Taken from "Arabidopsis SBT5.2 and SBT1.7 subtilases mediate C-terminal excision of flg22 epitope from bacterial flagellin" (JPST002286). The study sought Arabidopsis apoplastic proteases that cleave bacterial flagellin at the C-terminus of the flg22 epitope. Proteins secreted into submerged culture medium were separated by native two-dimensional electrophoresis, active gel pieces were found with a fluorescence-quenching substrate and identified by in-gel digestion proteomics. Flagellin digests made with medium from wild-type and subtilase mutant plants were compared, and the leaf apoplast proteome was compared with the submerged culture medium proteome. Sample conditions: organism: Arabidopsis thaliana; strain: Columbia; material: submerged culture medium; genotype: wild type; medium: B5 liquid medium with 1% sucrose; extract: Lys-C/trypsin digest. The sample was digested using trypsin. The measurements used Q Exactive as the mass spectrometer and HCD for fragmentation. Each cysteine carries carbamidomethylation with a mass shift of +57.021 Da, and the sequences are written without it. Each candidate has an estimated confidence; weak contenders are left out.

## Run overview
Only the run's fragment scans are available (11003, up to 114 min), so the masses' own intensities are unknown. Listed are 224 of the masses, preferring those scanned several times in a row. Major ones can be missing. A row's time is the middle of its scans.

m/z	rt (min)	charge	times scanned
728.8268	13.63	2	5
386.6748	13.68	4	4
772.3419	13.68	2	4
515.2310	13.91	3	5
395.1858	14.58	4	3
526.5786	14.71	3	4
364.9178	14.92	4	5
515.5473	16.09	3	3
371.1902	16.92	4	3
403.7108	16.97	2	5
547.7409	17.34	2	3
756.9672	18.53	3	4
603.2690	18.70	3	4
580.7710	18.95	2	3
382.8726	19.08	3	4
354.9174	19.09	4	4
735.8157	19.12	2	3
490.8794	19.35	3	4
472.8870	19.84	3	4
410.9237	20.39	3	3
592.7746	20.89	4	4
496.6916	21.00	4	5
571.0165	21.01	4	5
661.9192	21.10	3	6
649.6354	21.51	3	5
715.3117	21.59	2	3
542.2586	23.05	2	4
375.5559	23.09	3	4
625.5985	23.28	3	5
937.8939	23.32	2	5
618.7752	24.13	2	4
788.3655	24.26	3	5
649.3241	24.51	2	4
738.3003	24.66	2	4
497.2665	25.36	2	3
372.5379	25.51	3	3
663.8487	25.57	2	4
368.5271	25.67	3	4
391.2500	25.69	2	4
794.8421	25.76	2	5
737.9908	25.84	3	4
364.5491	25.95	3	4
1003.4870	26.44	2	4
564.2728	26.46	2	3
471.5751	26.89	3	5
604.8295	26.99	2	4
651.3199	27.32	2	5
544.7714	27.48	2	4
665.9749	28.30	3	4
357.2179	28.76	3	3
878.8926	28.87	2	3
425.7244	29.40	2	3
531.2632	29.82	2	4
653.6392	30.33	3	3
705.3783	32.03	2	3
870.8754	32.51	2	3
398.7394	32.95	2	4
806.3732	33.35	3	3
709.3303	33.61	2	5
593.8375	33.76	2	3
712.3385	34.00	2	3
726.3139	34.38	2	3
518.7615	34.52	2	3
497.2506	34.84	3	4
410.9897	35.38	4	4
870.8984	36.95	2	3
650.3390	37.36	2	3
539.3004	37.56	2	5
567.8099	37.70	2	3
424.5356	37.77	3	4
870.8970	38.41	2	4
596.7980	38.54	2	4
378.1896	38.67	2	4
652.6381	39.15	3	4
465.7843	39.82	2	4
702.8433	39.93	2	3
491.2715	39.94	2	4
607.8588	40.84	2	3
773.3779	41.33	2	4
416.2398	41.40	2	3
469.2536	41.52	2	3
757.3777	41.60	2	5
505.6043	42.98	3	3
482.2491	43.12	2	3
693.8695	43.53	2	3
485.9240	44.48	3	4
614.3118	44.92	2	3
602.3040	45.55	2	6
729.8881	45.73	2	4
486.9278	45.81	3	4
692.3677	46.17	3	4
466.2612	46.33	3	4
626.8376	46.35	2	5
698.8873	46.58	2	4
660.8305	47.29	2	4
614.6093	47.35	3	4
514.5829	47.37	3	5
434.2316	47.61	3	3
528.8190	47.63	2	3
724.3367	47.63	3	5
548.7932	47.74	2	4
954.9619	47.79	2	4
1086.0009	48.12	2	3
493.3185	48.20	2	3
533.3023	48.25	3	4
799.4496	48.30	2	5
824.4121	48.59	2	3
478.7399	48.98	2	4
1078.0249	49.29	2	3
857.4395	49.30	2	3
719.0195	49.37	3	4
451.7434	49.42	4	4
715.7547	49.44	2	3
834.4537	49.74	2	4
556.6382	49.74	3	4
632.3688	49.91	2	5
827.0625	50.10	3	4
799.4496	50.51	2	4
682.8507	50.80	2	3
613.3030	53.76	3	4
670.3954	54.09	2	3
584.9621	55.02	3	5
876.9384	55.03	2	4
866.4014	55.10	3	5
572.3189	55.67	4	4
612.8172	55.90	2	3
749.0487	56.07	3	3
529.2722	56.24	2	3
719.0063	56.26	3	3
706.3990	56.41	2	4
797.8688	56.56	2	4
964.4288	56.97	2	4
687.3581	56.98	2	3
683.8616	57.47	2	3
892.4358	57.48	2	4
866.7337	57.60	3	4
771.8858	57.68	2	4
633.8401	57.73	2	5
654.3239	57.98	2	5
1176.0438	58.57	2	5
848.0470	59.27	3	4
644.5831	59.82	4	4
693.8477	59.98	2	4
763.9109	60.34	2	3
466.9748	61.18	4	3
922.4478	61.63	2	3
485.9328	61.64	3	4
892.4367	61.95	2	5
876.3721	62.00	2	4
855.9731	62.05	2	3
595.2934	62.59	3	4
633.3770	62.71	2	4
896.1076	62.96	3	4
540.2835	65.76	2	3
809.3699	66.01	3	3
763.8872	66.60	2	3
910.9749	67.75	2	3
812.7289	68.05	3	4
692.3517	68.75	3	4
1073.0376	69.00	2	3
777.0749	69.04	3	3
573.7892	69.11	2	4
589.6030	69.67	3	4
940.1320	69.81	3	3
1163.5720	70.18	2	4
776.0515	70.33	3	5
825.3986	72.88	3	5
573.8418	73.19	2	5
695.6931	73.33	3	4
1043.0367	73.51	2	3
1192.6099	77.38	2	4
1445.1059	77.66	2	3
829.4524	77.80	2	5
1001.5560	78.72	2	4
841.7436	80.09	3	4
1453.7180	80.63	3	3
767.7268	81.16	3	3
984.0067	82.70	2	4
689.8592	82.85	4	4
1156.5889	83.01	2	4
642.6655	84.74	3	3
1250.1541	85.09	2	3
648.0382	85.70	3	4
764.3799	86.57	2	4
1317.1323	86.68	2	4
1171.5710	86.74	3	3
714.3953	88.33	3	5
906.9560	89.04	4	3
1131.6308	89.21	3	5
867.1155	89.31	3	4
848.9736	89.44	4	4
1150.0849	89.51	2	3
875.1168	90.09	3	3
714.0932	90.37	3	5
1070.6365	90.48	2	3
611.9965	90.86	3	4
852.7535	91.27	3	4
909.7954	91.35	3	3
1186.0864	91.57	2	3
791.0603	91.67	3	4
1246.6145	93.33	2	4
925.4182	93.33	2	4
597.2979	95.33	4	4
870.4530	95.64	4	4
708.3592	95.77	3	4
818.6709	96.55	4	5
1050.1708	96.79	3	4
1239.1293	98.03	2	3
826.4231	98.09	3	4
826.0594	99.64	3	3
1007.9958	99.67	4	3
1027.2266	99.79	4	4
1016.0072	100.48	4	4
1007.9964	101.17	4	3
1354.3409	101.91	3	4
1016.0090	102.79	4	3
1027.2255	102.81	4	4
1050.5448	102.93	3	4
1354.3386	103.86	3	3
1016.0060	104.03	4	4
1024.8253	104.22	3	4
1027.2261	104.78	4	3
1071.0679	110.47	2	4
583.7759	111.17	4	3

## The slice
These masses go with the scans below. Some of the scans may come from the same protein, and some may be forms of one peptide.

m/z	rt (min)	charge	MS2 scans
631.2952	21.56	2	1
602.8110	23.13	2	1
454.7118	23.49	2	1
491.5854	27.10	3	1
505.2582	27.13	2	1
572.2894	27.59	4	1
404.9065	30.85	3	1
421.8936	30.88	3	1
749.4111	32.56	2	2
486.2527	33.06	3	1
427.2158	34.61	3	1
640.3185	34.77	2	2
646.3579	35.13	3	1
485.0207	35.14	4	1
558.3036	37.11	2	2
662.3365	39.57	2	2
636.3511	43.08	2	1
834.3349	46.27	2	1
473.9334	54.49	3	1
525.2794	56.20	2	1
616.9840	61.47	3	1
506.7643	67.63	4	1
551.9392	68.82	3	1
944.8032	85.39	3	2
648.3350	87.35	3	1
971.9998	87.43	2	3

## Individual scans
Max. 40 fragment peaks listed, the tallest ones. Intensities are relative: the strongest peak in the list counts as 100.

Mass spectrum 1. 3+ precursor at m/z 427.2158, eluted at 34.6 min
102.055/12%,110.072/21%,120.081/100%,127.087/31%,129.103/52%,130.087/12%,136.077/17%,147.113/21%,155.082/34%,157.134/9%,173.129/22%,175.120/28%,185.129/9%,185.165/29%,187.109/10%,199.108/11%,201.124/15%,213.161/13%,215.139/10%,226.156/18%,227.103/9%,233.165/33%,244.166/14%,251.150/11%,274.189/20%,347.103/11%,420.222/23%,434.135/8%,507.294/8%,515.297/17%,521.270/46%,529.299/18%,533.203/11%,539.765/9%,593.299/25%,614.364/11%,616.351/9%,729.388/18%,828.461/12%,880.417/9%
ID: VSCADILTSASR, 0.90
Protein: Peroxidase 7 (PER7, Q9SY33, Arabidopsis thaliana)
Ion assignments: 175.120 (y1), 420.222 (y4), 521.270 (y5), 187.109 (b2), 533.203 (b5)

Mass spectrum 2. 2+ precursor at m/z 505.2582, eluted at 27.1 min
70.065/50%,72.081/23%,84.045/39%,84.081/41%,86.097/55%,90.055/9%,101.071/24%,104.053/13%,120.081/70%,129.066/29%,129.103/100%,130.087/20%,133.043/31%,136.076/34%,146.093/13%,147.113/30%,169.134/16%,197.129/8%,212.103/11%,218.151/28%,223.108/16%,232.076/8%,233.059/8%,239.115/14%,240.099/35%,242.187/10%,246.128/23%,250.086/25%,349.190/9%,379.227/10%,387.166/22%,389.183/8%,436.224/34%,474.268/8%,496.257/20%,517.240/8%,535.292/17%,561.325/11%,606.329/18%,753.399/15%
ID: QQFAVSMAK, 0.99
Protein: Peroxidase 7 (PER7, Q9SY33, Arabidopsis thaliana)
Ion assignments: 147.113 (y1), 218.151 (y2), 349.190 (y3), 436.224 (y4), 535.292 (y5), 606.329 (y6), 753.399 (y7), 129.103 (y1-H2O), 130.087 (y1-NH3), 239.115 (b2-H2O), 240.099 (b2-NH3), 387.166 (b3-NH3), 101.071 (a1), 496.257 (precursor-H2O++), 72.081 (V immonium), 84.045 (Q-NH3 immonium), 84.081 (K-NH3 immonium), 104.053 (M immonium), 120.081 (F immonium)

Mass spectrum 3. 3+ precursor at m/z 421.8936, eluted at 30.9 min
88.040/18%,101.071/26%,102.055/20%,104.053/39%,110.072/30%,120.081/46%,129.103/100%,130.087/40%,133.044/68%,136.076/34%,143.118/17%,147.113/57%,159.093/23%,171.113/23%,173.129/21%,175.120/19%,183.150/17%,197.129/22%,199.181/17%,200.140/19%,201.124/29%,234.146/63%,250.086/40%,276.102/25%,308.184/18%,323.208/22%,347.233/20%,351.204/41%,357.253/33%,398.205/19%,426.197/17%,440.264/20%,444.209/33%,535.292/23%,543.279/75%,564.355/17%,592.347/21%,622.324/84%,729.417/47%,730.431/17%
ID: KAEDVVSGMISK, 0.99
Protein: RRM domain-containing protein (C24_LOCUS24749, A0A5S9YBN2, Arabidopsis thaliana)
Ion assignments: 147.113 (y1), 234.146 (y2), 347.233 (y3), 535.292 (y5), 622.324 (y6), 200.140 (b2), 444.209 (b4), 543.279 (b5), 129.103 (y1-H2O), 130.087 (y1-NH3), 426.197 (b4-H2O), 276.102 (SGM internal), 88.040 (D immonium), 102.055 (E immonium), 104.053 (M immonium)

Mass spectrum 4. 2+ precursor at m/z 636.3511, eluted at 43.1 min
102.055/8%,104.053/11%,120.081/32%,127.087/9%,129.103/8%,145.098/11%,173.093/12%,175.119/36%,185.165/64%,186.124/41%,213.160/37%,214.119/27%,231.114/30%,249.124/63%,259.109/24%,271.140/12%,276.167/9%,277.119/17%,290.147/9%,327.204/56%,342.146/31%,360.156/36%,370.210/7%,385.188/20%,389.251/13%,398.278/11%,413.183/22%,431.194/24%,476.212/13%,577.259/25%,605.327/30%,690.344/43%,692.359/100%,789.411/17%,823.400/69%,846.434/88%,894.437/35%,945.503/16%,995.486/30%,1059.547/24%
ID: LVNVGVLTGEDR, 0.99
Protein: Peroxidase 7 (PER7, Q9SY33, Arabidopsis thaliana)
Ion assignments: 175.119 (y1), 290.147 (y2), 476.212 (y4), 577.259 (y5), 690.344 (y6), 789.411 (y7), 846.434 (y8), 945.503 (y9), 1059.547 (y10), 213.160 (b2), 327.204 (b3), 185.165 (a2), 271.140 (NVG internal), 370.210 (VNVG internal), 102.055 (E immonium)
Probable second peptide in the scan: EFTAMSSELTR, 2+, precursor 636.30. Ions: 276.167 (y2), 277.119 (b2), 389.251 (y3), 605.327 (y5), 692.359 (y6), 823.400 (y7), 894.437 (y8), 995.486 (y9)

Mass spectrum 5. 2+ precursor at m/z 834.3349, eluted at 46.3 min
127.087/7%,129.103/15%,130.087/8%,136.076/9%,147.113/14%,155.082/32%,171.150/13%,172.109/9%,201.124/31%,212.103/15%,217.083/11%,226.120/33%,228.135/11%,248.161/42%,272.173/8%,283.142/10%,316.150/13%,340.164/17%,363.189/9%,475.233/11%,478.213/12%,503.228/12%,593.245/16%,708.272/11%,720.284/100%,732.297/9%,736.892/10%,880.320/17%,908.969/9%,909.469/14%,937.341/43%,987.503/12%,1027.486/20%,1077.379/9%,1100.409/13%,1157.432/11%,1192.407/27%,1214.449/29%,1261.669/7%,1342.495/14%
ID: DLPGAGGYGGDDDDDTK, 0.99
Protein: Peroxidase 7 (PER7, Q9SY33, Arabidopsis thaliana)
Ion assignments: 147.113 (y1), 248.161 (y2), 363.189 (y3), 478.213 (y4), 593.245 (y5), 708.272 (y6), 880.320 (y8), 937.341 (y9), 1100.409 (y10), 1157.432 (y11), 1214.449 (y12), 720.284 (y15++), 129.103 (y1-H2O), 130.087 (y1-NH3), 201.124 (a2), 127.087 (PG-CO internal), 155.082 (PG internal), 217.083 (DT internal), 226.120 (PGA internal), 283.142 (PGAG internal), 340.164 (PGAGG internal), 503.228 (PGAGGY internal), 136.076 (Y immonium)

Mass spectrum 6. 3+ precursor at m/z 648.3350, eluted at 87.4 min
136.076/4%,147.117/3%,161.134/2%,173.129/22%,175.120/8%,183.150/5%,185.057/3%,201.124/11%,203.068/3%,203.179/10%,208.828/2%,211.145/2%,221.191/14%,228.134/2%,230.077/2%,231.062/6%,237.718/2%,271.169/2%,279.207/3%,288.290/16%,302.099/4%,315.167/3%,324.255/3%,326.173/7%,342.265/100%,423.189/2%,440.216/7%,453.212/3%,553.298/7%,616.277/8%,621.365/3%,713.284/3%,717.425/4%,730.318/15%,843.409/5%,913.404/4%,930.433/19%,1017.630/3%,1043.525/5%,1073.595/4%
ID: SLFPLDNLLSLNYYDR, 0.99
Protein: Peroxidase 7 (PER7, Q9SY33, Arabidopsis thaliana)
Ion assignments: 175.120 (y1), 453.212 (y3), 616.277 (y4), 730.318 (y5), 843.409 (y6), 930.433 (y7), 1043.525 (y8), 201.124 (b2), 713.284 (y5-NH3), 913.404 (y7-NH3), 173.129 (a2), 315.167 (SLN internal), 326.173 (PLD internal), 440.216 (PLDN internal), 553.298 (PLDNL internal), 136.076 (Y immonium)

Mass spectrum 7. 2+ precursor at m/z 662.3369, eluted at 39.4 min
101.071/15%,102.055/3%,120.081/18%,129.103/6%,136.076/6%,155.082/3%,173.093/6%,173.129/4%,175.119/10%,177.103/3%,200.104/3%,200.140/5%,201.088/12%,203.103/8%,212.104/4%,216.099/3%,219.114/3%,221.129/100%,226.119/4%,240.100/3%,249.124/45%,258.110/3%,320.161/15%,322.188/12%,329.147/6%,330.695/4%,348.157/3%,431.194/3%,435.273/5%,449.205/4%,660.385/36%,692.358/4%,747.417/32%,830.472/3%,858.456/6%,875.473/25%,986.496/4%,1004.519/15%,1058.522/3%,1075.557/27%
ID: TFAEQSPQIFR, 0.99
Protein: Peroxidase 7 (PER7, Q9SY33, Arabidopsis thaliana)
Ion assignments: 175.119 (y1), 322.188 (y2), 435.273 (y3), 660.385 (y5), 330.695 (y5++), 747.417 (y6), 875.473 (y7), 1004.519 (y8), 1075.557 (y9), 249.124 (b2), 320.161 (b3), 449.205 (b4), 858.456 (y7-NH3), 1058.522 (y9-NH3), 431.194 (b4-H2O), 221.129 (a2), 173.093 (AE-CO internal), 201.088 (AE internal), 216.099 (QS internal), 219.114 (FA internal), 226.119 (PQ internal), 240.100 (EQ-H2O internal), 258.110 (EQ internal), 329.147 (AEQ internal), 348.157 (FAE internal), 101.071 (Q immonium), 102.055 (E immonium), 120.081 (F immonium)

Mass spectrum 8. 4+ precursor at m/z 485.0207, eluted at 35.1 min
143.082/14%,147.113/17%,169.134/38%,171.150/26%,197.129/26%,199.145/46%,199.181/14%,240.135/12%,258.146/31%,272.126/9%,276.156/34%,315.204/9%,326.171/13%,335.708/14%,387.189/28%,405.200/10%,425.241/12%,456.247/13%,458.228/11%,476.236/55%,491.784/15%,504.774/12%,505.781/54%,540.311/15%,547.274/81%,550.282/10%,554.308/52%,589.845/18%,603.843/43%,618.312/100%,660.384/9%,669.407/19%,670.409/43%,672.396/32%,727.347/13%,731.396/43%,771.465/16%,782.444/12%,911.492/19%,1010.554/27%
ID: KEEAKPVEVPVLAAAEEK, 0.99
Protein: Plasma membrane-associated cation-binding protein 2 (PCAP2, Q9LU05, Arabidopsis thaliana)
Ion assignments: 147.113 (y1), 276.156 (y2), 405.200 (y3), 476.236 (y4), 547.274 (y5), 618.312 (y6), 731.396 (y7), 258.146 (b2), 387.189 (b3), 458.228 (b4), 782.444 (b7), 911.492 (b8), 456.247 (b8++), 1010.554 (b9), 505.781 (b9++), 554.308 (b10++), 603.843 (b11++), 660.384 (b12++), 240.135 (b2-H2O), 143.082 (AA internal), 169.134 (PV-CO internal), 197.129 (PV internal), 272.126 (AAE internal), 326.171 (PVE internal), 425.241 (PVEV internal)

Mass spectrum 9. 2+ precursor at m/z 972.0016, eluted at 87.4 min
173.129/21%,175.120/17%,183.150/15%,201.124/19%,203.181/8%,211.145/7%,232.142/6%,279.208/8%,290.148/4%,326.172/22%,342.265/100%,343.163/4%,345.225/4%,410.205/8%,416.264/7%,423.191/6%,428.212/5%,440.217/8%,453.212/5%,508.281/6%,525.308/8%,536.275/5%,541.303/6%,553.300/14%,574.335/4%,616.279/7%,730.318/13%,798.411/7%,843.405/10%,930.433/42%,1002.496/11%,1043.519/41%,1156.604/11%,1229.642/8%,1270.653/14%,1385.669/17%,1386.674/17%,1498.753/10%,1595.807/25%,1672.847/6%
The same neutral mass as scan 6, at another charge and at about the same time. The peaks in common include scan 6's b2, y1, y3, y4, y5, y6, y7 and y8.
ID: SLFPLDNLLSLNYYDR, 0.99
Protein: Peroxidase 7 (PER7, Q9SY33, Arabidopsis thaliana)
Ion assignments: 175.120 (y1), 290.148 (y2), 453.212 (y3), 616.279 (y4), 730.318 (y5), 843.405 (y6), 930.433 (y7), 1043.519 (y8), 1156.604 (y9), 1270.653 (y10), 1385.669 (y11), 1498.753 (y12), 1595.807 (y13), 798.411 (y13++), 201.124 (b2), 173.129 (a2), 183.150 (PL-CO internal), 211.145 (PL internal), 326.172 (PLD internal), 343.163 (LDN internal), 440.217 (PLDN internal), 553.300 (PLDNL internal), 1386.674 (y11 isotope)

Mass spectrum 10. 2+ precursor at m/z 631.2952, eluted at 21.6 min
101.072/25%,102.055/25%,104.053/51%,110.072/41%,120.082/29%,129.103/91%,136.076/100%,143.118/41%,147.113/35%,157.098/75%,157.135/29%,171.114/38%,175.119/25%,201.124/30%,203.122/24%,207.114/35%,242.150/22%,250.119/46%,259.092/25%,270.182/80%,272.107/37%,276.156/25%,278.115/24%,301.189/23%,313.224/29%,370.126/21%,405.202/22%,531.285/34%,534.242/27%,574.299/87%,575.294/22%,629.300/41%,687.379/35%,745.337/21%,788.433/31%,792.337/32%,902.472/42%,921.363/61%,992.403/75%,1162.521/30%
ID: VGLAEEEEEEK, 0.99
Protein: RRM domain-containing protein (C24_LOCUS24749, A0A5S9YBN2, Arabidopsis thaliana)
Ion assignments: 147.113 (y1), 276.156 (y2), 405.202 (y3), 534.242 (y4), 792.337 (y6), 921.363 (y7), 992.403 (y8), 1162.521 (y10), 157.098 (b2), 270.182 (b3), 129.103 (a2), 242.150 (GLA internal), 102.055 (E immonium)

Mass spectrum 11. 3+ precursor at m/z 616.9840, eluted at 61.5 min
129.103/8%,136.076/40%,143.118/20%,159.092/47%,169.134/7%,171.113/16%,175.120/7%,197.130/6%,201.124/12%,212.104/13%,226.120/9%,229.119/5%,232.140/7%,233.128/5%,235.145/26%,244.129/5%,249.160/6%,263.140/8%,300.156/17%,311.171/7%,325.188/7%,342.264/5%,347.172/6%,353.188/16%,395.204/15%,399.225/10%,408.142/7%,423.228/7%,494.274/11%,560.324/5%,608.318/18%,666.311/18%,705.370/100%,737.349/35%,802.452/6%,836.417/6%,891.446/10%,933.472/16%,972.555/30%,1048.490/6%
ID: AATVQLGGPYWPNVYGR, 0.99
Protein: Peroxidase 7 (PER7, Q9SY33, Arabidopsis thaliana)
Ion assignments: 175.120 (y1), 232.140 (y2), 395.204 (y3), 494.274 (y4), 608.318 (y5), 705.370 (y6), 353.188 (y6++), 891.446 (y7), 244.129 (b3), 226.120 (b3-H2O), 325.188 (b4-H2O), 143.118 (LG-CO internal), 171.113 (LG internal), 201.124 (TV internal), 212.104 (PN internal), 235.145 (VY-CO internal), 263.140 (VY internal), 311.171 (PNV internal), 136.076 (Y immonium), 159.092 (W immonium)

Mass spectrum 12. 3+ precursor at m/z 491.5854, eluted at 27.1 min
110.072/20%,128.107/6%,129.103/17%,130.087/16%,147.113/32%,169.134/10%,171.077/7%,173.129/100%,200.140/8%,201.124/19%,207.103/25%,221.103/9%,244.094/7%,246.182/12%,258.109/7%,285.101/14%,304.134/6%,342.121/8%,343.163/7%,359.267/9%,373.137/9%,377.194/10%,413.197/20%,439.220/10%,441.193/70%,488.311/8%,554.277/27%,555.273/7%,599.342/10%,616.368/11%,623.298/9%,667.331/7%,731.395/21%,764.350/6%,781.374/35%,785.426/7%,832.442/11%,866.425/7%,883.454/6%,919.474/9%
ID: HM[Oxidation]GVLSTDQELVK, 0.99
Protein: Peroxidase 7 (PER7, Q9SY33, Arabidopsis thaliana)
Ion assignments: 147.113 (y1), 246.182 (y2), 359.267 (y3), 488.311 (y4), 616.368 (y5), 731.395 (y6), 832.442 (y7), 919.474 (y8), 285.101 (b2), 342.121 (b3), 441.193 (b4), 221.103 (b4++), 554.277 (b5), 129.103 (y1-H2O), 130.087 (y1-NH3), 599.342 (y5-NH3), 377.194 (b4-CH4SO), 623.298 (b6-H2O), 413.197 (a4), 173.129 (LS-CO internal), 201.124 (LS internal), 244.094 (DQ internal), 258.109 (QE internal), 304.134 (M[Oxidation]GV internal), 373.137 (DQE internal), 110.072 (H immonium)

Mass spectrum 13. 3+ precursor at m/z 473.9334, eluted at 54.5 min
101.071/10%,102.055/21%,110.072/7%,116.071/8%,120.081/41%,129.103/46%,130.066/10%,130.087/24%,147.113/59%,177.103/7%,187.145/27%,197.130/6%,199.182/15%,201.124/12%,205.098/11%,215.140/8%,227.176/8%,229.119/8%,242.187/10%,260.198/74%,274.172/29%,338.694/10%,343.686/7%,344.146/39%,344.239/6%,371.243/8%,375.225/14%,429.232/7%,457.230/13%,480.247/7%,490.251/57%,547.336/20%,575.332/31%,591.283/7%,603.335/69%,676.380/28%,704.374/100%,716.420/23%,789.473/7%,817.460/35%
ID: TLRGFELIDDIK, 0.99
Protein: Peroxidase 7 (PER7, Q9SY33, Arabidopsis thaliana)
Ion assignments: 147.113 (y1), 260.198 (y2), 375.225 (y3), 490.251 (y4), 603.335 (y5), 716.420 (y6), 215.140 (b2), 371.243 (b3), 575.332 (b5), 704.374 (b6), 817.460 (b7), 129.103 (y1-H2O), 130.087 (y1-NH3), 242.187 (y2-H2O), 197.130 (b2-H2O), 343.686 (b6-H2O++), 187.145 (a2), 547.336 (a5), 676.380 (a6), 177.103 (GF-CO internal), 199.182 (LI-CO internal), 201.124 (ID-CO internal), 205.098 (GF internal), 227.176 (LI internal), 229.119 (ID internal), 344.146 (IDD internal), 457.230 (LIDD internal), 102.055 (E immonium), 120.081 (F immonium)

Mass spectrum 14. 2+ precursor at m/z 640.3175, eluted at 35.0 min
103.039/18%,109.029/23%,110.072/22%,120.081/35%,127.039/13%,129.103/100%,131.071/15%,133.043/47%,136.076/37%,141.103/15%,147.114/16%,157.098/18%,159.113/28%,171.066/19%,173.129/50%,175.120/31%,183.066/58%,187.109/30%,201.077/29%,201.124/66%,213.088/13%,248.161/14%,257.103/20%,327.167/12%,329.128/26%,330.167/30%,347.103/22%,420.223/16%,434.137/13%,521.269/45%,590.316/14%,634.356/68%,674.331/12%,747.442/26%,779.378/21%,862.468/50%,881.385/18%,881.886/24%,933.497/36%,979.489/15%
Same neutral mass as scan 1, at another charge and at about the same time. The peaks in common include that scan's b2, y1, y4 and y5.
ID: VSCADILTSASR, 0.99
Protein: Peroxidase 7 (PER7, Q9SY33, Arabidopsis thaliana)
Ion assignments: 175.120 (y1), 420.223 (y4), 521.269 (y5), 634.356 (y6), 747.442 (y7), 862.468 (y8), 933.497 (y9), 187.109 (b2), 329.128 (b3-H2O), 159.113 (a2), 347.103 (CAD internal), 434.137 (SCAD internal), 133.043 (C(cam) immonium)

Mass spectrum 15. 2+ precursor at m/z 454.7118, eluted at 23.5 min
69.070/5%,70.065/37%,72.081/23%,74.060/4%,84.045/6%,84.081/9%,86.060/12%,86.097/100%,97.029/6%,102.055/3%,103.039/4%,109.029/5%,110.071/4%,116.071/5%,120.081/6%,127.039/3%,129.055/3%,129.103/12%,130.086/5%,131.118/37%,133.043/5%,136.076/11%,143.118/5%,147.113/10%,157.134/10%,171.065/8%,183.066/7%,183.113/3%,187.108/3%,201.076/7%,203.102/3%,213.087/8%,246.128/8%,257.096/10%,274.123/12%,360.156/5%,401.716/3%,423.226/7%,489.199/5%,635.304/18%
ID: ICPDFEK, 0.90
Protein: Peroxidase 7 (PER7, Q9SY33, Arabidopsis thaliana)
Ion assignments: 147.113 (y1), 423.226 (y3), 635.304 (y5), 274.123 (b2), 129.103 (y1-H2O), 130.086 (y1-NH3), 246.128 (a2), 213.087 (PD internal), 360.156 (PDF internal), 489.199 (PDFE internal), 70.065 (P immonium), 84.045 (E-H2O immonium), 84.081 (K-NH3 immonium), 86.097 (L/I immonium), 102.055 (E immonium), 120.081 (F immonium), 133.043 (C(cam) immonium)

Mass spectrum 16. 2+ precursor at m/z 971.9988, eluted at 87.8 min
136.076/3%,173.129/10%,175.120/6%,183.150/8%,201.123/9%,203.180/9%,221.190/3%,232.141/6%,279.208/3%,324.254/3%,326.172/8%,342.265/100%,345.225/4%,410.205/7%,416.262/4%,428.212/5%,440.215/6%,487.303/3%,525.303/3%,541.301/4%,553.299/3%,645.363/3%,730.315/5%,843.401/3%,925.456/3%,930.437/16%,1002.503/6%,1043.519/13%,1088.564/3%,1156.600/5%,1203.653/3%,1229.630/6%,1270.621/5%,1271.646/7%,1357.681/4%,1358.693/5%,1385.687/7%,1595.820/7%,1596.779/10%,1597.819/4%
Same neutral mass as scan 6, in a different charge state and at about the same time. Shared peaks include scan 6's b2, y1, y5, y6, y7 and y8.
ID: SLFPLDNLLSLNYYDR, 0.99
Protein: Peroxidase 7 (PER7, Q9SY33, Arabidopsis thaliana)
Ion assignments: 175.120 (y1), 730.315 (y5), 843.401 (y6), 930.437 (y7), 1043.519 (y8), 1156.600 (y9), 1270.621 (y10), 1385.687 (y11), 1595.820 (y13), 201.123 (b2), 173.129 (a2), 326.172 (PLD internal), 440.215 (PLDN internal), 553.299 (PLDNL internal), 136.076 (Y immonium)

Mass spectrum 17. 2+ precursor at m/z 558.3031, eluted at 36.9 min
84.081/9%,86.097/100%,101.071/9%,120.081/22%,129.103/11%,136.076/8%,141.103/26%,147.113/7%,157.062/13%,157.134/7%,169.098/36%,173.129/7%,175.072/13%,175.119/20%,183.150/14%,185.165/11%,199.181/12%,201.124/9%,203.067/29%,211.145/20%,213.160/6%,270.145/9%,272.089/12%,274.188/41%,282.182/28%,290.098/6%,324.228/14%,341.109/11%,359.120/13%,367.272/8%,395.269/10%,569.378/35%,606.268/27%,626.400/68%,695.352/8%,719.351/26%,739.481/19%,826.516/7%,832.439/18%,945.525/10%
ID: SDSSLGPALLR, 0.90
Protein: Peroxidase 7 (PER7, Q9SY33, Arabidopsis thaliana)
Ion assignments: 175.119 (y1), 569.378 (y5), 626.400 (y6), 739.481 (y7), 826.516 (y8), 203.067 (b2), 290.098 (b3), 272.089 (b3-H2O), 359.120 (b4-H2O), 175.072 (a2), 173.129 (SL-CO internal), 201.124 (SL internal), 86.097 (L/I immonium)
Probable second peptide in the scan: APLLIGCDVR, 2+, precursor 557.31. Ions: 169.098 (b2), 274.188 (y2), 282.182 (b3), 395.269 (b4), 606.268 (y5), 719.351 (y6), 832.439 (y7), 945.525 (y8)

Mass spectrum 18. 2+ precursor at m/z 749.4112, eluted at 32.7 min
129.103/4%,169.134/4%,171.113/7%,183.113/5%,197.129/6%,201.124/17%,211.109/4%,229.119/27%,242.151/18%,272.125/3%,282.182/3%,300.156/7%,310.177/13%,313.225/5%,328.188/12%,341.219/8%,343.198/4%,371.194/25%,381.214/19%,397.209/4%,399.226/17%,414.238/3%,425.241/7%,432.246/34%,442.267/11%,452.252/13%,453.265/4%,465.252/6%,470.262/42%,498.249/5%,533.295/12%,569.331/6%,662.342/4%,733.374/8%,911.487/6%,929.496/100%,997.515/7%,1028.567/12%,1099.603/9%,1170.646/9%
ID: EVVAAVPVAETPSTK, 0.99
Protein: Plasma membrane-associated cation-binding protein 2 (PCAP2, Q9LU05, Arabidopsis thaliana)
Ion assignments: 432.246 (y4), 533.295 (y5), 662.342 (y6), 733.374 (y7), 929.496 (y9), 465.252 (y9++), 1028.567 (y10), 1099.603 (y11), 1170.646 (y12), 229.119 (b2), 328.188 (b3), 399.226 (b4), 470.262 (b5), 569.331 (b6), 129.103 (y1-H2O), 414.238 (y4-H2O), 911.487 (y9-H2O), 211.109 (b2-H2O), 310.177 (b3-H2O), 381.214 (b4-H2O), 452.252 (b5-H2O), 201.124 (a2), 442.267 (a5), 169.134 (VP-CO internal), 171.113 (VA internal), 197.129 (VP internal), 242.151 (VAA internal), 300.156 (VAE internal), 341.219 (VVAA internal), 397.209 (PVAE internal)

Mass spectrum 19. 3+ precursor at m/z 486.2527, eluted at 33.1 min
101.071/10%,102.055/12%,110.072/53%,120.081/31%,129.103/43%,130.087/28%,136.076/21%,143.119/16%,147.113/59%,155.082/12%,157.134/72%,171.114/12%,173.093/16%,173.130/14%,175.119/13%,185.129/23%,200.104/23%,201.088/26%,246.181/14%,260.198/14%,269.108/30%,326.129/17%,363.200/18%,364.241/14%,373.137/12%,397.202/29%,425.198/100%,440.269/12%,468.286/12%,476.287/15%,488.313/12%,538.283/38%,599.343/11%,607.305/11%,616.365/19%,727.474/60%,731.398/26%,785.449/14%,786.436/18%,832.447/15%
Against scan 12, the neutral mass is about 16.00 Da lighter. The peaks in common include that scan's y1, y2, y4, y5, y6 and y7. Moved by the same mass: that scan's b2 to 269.108, b3 to 326.129, b4 to 425.198, b5 to 538.283.
ID: HMGVLSTDQELVK, 0.99
Protein: Peroxidase 7 (PER7, Q9SY33, Arabidopsis thaliana)
Ion assignments: 147.113 (y1), 246.181 (y2), 488.313 (y4), 616.365 (y5), 731.398 (y6), 832.447 (y7), 269.108 (b2), 326.129 (b3), 425.198 (b4), 538.283 (b5), 129.103 (y1-H2O), 130.087 (y1-NH3), 599.343 (y5-NH3), 607.305 (b6-H2O), 397.202 (a4), 373.137 (DQE internal), 101.071 (Q immonium), 102.055 (E immonium), 110.072 (H immonium)

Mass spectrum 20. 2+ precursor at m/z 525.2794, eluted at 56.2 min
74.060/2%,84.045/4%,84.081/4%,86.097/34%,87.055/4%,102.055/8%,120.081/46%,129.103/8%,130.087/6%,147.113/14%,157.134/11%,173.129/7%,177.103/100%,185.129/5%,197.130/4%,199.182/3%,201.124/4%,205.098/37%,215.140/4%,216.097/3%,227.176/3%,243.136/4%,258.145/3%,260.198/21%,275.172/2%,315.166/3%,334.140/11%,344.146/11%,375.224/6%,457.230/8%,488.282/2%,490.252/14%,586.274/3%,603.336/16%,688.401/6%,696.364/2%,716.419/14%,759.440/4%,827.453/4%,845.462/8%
Against scan 13, the neutral mass is about 370.23 Da lighter. Recurring here: that scan's y1, y2, y3, y4, y5 and y6. Moved by the same mass: that scan's b5 to 205.098 (b2 here), b6 to 334.140 (b3 here).
ID: GFELIDDIK, 0.99
Protein: Peroxidase 7 (PER7, Q9SY33, Arabidopsis thaliana)
Ion assignments: 147.113 (y1), 260.198 (y2), 375.224 (y3), 490.252 (y4), 603.336 (y5), 716.419 (y6), 845.462 (y7), 205.098 (b2), 334.140 (b3), 129.103 (y1-H2O), 130.087 (y1-NH3), 827.453 (y7-H2O), 177.103 (a2), 199.182 (LI-CO internal), 215.140 (EL-CO internal), 227.176 (LI internal), 243.136 (EL internal), 344.146 (IDD internal), 457.230 (LIDD internal), 84.045 (E-H2O immonium), 84.081 (K-NH3 immonium), 86.097 (L/I immonium), 102.055 (E immonium), 120.081 (F immonium)

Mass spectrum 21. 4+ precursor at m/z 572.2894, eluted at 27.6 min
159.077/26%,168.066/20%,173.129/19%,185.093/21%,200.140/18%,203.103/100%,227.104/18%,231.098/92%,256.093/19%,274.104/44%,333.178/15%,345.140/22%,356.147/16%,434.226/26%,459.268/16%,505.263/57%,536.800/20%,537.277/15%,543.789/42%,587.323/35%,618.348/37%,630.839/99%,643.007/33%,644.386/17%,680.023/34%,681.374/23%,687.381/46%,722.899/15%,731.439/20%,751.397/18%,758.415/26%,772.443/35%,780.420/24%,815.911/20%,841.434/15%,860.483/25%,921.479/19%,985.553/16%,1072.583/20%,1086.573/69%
ID: TEEPAKEGETKPEEIIATGEK, 0.99
Protein: Plasma membrane-associated cation-binding protein 2 (PCAP2, Q9LU05, Arabidopsis thaliana)
Ion assignments: 333.178 (y3), 434.226 (y4), 505.263 (y5), 618.348 (y6), 731.439 (y7), 860.483 (y8), 1086.573 (y10), 543.789 (y10++), 751.397 (y14++), 815.911 (y15++), 643.007 (y18+++), 231.098 (b2), 203.103 (a2), 159.077 (TG internal), 200.140 (AK internal), 227.104 (EP internal), 356.147 (EEP internal)

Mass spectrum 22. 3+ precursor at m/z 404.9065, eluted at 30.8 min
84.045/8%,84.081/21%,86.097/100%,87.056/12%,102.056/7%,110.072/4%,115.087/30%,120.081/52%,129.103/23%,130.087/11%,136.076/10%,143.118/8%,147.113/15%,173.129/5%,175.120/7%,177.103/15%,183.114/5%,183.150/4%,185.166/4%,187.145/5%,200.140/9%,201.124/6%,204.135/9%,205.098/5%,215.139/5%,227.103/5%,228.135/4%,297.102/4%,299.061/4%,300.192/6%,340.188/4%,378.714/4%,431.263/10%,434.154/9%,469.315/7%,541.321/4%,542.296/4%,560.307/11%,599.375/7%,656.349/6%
ID: M[Oxidation]QKPLPELLK, 0.40
Protein: Uncharacterized protein At5g01610 (At5g01610, Q9M015, Arabidopsis thaliana), if the peptide is right
Ion assignments: 147.113 (y1), 187.145 (y3++), 599.375 (y5), 300.192 (y5++), 469.315 (y8++), 129.103 (y1-H2O), 130.087 (y1-NH3), 340.188 (LPE internal), 84.045 (E-H2O immonium), 84.081 (K-NH3 immonium), 86.097 (L/I immonium), 102.056 (E immonium)

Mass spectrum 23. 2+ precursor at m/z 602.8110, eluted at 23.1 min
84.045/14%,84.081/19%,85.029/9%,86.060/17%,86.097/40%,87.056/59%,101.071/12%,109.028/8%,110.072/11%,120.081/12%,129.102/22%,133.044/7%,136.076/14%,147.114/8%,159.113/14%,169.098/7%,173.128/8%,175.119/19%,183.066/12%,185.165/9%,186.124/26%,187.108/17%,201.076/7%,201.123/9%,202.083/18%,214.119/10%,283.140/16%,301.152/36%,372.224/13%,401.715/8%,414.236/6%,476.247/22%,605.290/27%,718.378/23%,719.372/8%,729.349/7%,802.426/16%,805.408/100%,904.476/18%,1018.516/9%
ID: VSNVSLEATER, 0.99
Protein: RRM domain-containing protein (C24_LOCUS24749, A0A5S9YBN2, Arabidopsis thaliana)
Ion assignments: 175.119 (y1), 476.247 (y4), 605.290 (y5), 718.378 (y6), 805.408 (y7), 904.476 (y8), 1018.516 (y9), 187.108 (b2), 301.152 (b3), 169.098 (b2-H2O), 283.140 (b3-H2O), 159.113 (a2), 173.128 (SL-CO internal), 186.124 (NV-CO internal), 201.123 (SL internal), 202.083 (SN internal), 214.119 (NV internal), 414.236 (NVSL internal), 84.045 (E-H2O immonium), 86.097 (L/I immonium), 87.056 (N immonium)

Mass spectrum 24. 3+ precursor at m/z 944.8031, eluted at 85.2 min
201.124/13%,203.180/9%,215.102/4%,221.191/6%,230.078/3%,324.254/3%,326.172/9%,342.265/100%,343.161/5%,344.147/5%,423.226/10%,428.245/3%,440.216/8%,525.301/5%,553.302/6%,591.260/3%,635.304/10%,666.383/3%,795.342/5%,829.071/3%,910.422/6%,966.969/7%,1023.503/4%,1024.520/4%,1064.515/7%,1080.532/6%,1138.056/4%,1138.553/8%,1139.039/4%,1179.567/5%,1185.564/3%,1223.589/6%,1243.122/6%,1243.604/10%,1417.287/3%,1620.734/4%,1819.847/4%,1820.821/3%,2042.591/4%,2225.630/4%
Compared with scan 9, the neutral mass is about 889.40 Da heavier. The peaks in common include scan 9's b2. Moved by the same mass, divided by the ion's charge: that scan's y1 to 1064.515 (y8 here), y2 to 1179.567 (y9 here), y7 to 1819.847 (y14 here), y13++ to 1243.122 (y20++ here).
ID: SLFPLDNLLSLNYYDRICPDFEK, 0.99
Protein: Peroxidase 7 (PER7, Q9SY33, Arabidopsis thaliana)
Ion assignments: 423.226 (y3), 635.304 (y5), 795.342 (y6), 1064.515 (y8), 1179.567 (y9), 1819.847 (y14), 910.422 (y14++), 966.969 (y15++), 1023.503 (y16++), 1080.532 (y17++), 1138.056 (y18++), 1243.122 (y20++), 201.124 (b2), 1185.564 (y19-H2O++), 326.172 (PLD internal), 343.161 (LDN internal), 440.216 (PLDN internal), 553.302 (PLDNL internal), 666.383 (PLDNLL internal), 1138.553 (y18++ isotope)

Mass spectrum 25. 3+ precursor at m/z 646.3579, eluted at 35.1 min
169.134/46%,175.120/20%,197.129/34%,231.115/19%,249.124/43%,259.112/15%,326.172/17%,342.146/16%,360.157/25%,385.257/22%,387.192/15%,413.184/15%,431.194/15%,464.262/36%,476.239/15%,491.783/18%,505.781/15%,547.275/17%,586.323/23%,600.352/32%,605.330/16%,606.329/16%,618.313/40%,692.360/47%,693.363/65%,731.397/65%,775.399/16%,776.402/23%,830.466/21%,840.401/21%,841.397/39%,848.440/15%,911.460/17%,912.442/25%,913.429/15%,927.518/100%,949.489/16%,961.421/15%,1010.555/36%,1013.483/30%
Same neutral mass as scan 8, in a different charge state and at about the same time. The peaks in common include scan 8's b3, b9, b9++, y4, y5, y6 and y7.
ID: KEEAKPVEVPVLAAAEEK, 0.90
Protein: Plasma membrane-associated cation-binding protein 2 (PCAP2, Q9LU05, Arabidopsis thaliana)
Ion assignments: 476.239 (y4), 547.275 (y5), 618.313 (y6), 731.397 (y7), 830.466 (y8), 927.518 (y9), 464.262 (y9++), 387.192 (b3), 586.323 (b5), 1010.555 (b9), 505.781 (b9++), 326.172 (PVE internal)

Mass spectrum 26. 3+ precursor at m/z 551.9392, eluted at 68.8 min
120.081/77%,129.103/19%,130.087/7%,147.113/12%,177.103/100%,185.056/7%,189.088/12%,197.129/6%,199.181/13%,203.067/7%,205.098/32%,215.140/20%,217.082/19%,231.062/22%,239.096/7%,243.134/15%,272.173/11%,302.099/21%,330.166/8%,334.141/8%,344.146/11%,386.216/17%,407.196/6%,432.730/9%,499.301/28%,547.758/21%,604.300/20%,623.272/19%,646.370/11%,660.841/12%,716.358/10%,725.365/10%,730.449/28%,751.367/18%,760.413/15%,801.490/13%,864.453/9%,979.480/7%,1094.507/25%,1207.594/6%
Relative to scan 20, this peptide measures about 604.25 Da heavier. The peaks in common include that scan's b2, b3 and y1. Shifted by that mass: that scan's y2 to 864.453 (y7 here), y3 to 979.480 (y8 here), y4 to 1094.507 (y9 here), y5 to 1207.594 (y10 here).
ID: GFELIDDIKSEMEK, 0.99
Protein: Peroxidase 7 (PER7, Q9SY33, Arabidopsis thaliana)
Ion assignments: 147.113 (y1), 407.196 (y3), 623.272 (y5), 751.367 (y6), 864.453 (y7), 432.730 (y7++), 979.480 (y8), 1094.507 (y9), 547.758 (y9++), 1207.594 (y10), 604.300 (y10++), 660.841 (y11++), 725.365 (y12++), 205.098 (b2), 334.141 (b3), 129.103 (y1-H2O), 130.087 (y1-NH3), 716.358 (y12-H2O++), 177.103 (a2), 203.067 (DD-CO internal), 215.140 (EL-CO internal), 231.062 (DD internal), 243.134 (EL internal), 344.146 (IDD internal), 120.081 (F immonium)
Probable second peptide in the scan: SELFSVTENFLNPR, 3+, precursor 551.61. Ions: 217.082 (b2), 272.173 (y2), 330.166 (b3), 386.216 (y3), 499.301 (y4), 646.370 (y5), 760.413 (y6)

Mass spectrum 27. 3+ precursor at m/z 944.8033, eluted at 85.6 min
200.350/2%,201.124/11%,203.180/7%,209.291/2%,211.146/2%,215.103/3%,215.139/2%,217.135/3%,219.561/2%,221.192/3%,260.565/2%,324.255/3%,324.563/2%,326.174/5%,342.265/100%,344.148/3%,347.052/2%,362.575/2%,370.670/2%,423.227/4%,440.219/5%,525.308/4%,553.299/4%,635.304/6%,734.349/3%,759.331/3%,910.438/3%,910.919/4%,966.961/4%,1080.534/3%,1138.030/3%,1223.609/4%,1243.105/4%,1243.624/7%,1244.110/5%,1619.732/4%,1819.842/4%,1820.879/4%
The same precursor as scan 24 and at about the same time. Shared peaks include that scan's b2, y3, y5, y14, y15++, y17++, y18++ and y20++.
ID: SLFPLDNLLSLNYYDRICPDFEK, 0.90
Protein: Peroxidase 7 (PER7, Q9SY33, Arabidopsis thaliana)
Ion assignments: 423.227 (y3), 635.304 (y5), 1619.732 (y12), 1819.842 (y14), 966.961 (y15++), 1080.534 (y17++), 1138.030 (y18++), 1243.105 (y20++), 201.124 (b2)

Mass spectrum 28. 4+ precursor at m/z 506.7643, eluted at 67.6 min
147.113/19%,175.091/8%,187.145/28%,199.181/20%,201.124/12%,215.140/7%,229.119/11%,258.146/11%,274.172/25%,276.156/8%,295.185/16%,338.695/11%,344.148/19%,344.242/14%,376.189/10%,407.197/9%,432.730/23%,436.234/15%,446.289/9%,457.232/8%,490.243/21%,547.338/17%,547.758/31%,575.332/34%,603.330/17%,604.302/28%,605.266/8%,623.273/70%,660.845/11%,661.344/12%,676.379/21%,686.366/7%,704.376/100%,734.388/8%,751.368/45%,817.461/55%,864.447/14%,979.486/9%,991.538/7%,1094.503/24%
Against scan 26, the neutral mass is about 370.23 Da heavier. Shared peaks include scan 26's y6, y7, y7++, y8, y9, y9++, y10++ and y11++. Moved by the same mass: that scan's b2 to 575.332 (b5 here), b3 to 704.376 (b6 here).
ID: TLRGFELIDDIKSEMEK, 0.99
Protein: Peroxidase 7 (PER7, Q9SY33, Arabidopsis thaliana)
Ion assignments: 147.113 (y1), 276.156 (y2), 407.197 (y3), 623.273 (y5), 751.368 (y6), 376.189 (y6++), 864.447 (y7), 432.730 (y7++), 979.486 (y8), 490.243 (y8++), 1094.503 (y9), 547.758 (y9++), 604.302 (y10++), 660.845 (y11++), 215.140 (b2), 575.332 (b5), 704.376 (b6), 817.461 (b7), 258.146 (y2-H2O), 605.266 (y5-H2O), 686.366 (b6-H2O), 187.145 (a2), 547.338 (a5), 676.379 (a6), 201.124 (ID-CO internal), 229.119 (ID internal), 344.148 (IDD internal), 457.232 (LIDD internal), 661.344 (y11++ isotope)

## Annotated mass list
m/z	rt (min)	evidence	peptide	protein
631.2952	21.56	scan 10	VGLAEEEEEEK	RRM domain-containing protein (A0A5S9YBN2)
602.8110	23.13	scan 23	VSNVSLEATER	RRM domain-containing protein (A0A5S9YBN2)
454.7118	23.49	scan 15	ICPDFEK	PER7
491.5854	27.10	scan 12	HM[Oxidation]GVLSTDQELVK	PER7
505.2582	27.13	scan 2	QQFAVSMAK	PER7
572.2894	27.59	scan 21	TEEPAKEGETKPEEIIATGEK	PCAP2
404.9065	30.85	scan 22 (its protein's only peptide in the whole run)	M[Oxidation]QKPLPELLK (only a guess)	At5g01610, if the peptide is right (rests on one peptide)
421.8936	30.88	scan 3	KAEDVVSGMISK	RRM domain-containing protein (A0A5S9YBN2)
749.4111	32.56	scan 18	EVVAAVPVAETPSTK	PCAP2
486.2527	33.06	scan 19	HMGVLSTDQELVK	PER7
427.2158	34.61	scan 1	VSCADILTSASR	PER7
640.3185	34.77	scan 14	VSCADILTSASR	PER7
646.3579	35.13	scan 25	KEEAKPVEVPVLAAAEEK	PCAP2
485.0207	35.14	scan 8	KEEAKPVEVPVLAAAEEK	PCAP2
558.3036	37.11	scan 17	SDSSLGPALLR	PER7
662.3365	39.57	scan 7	TFAEQSPQIFR	PER7
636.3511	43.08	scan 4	LVNVGVLTGEDR	PER7
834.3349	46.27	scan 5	DLPGAGGYGGDDDDDTK	PER7
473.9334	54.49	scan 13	TLRGFELIDDIK	PER7
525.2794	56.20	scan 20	GFELIDDIK	PER7
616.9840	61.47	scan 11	AATVQLGGPYWPNVYGR	PER7
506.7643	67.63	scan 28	TLRGFELIDDIKSEMEK	PER7
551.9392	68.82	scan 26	GFELIDDIKSEMEK	PER7
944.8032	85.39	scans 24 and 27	SLFPLDNLLSLNYYDRICPDFEK	PER7
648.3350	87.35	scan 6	SLFPLDNLLSLNYYDR	PER7
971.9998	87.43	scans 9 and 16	SLFPLDNLLSLNYYDR	PER7

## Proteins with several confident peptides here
- Scans 1, 2, 4, 5, 6, 7, 9, 11, 12, 13, 14, 15, 16, 17, 19, 20, 24, 26, 27 and 28: 15 peptides of Peroxidase 7 (PER7, Q9SY33, Arabidopsis thaliana). These scans cover residues 26-65, 77-87, 118-134, 140-168, 280-292 and 302-333 of its 349 residues.
- Scans 3, 10 and 23: 3 peptides of RRM domain-containing protein (C24_LOCUS24749, A0A5S9YBN2, Arabidopsis thaliana). These scans cover residues 21-31, 124-135 and 254-264 of its 308 residues.
- Scans 8, 18, 21 and 25: 3 peptides of Plasma membrane-associated cation-binding protein 2 (PCAP2, Q9LU05, Arabidopsis thaliana). These scans cover residues 44-64, 73-90 and 130-144 of its 168 residues.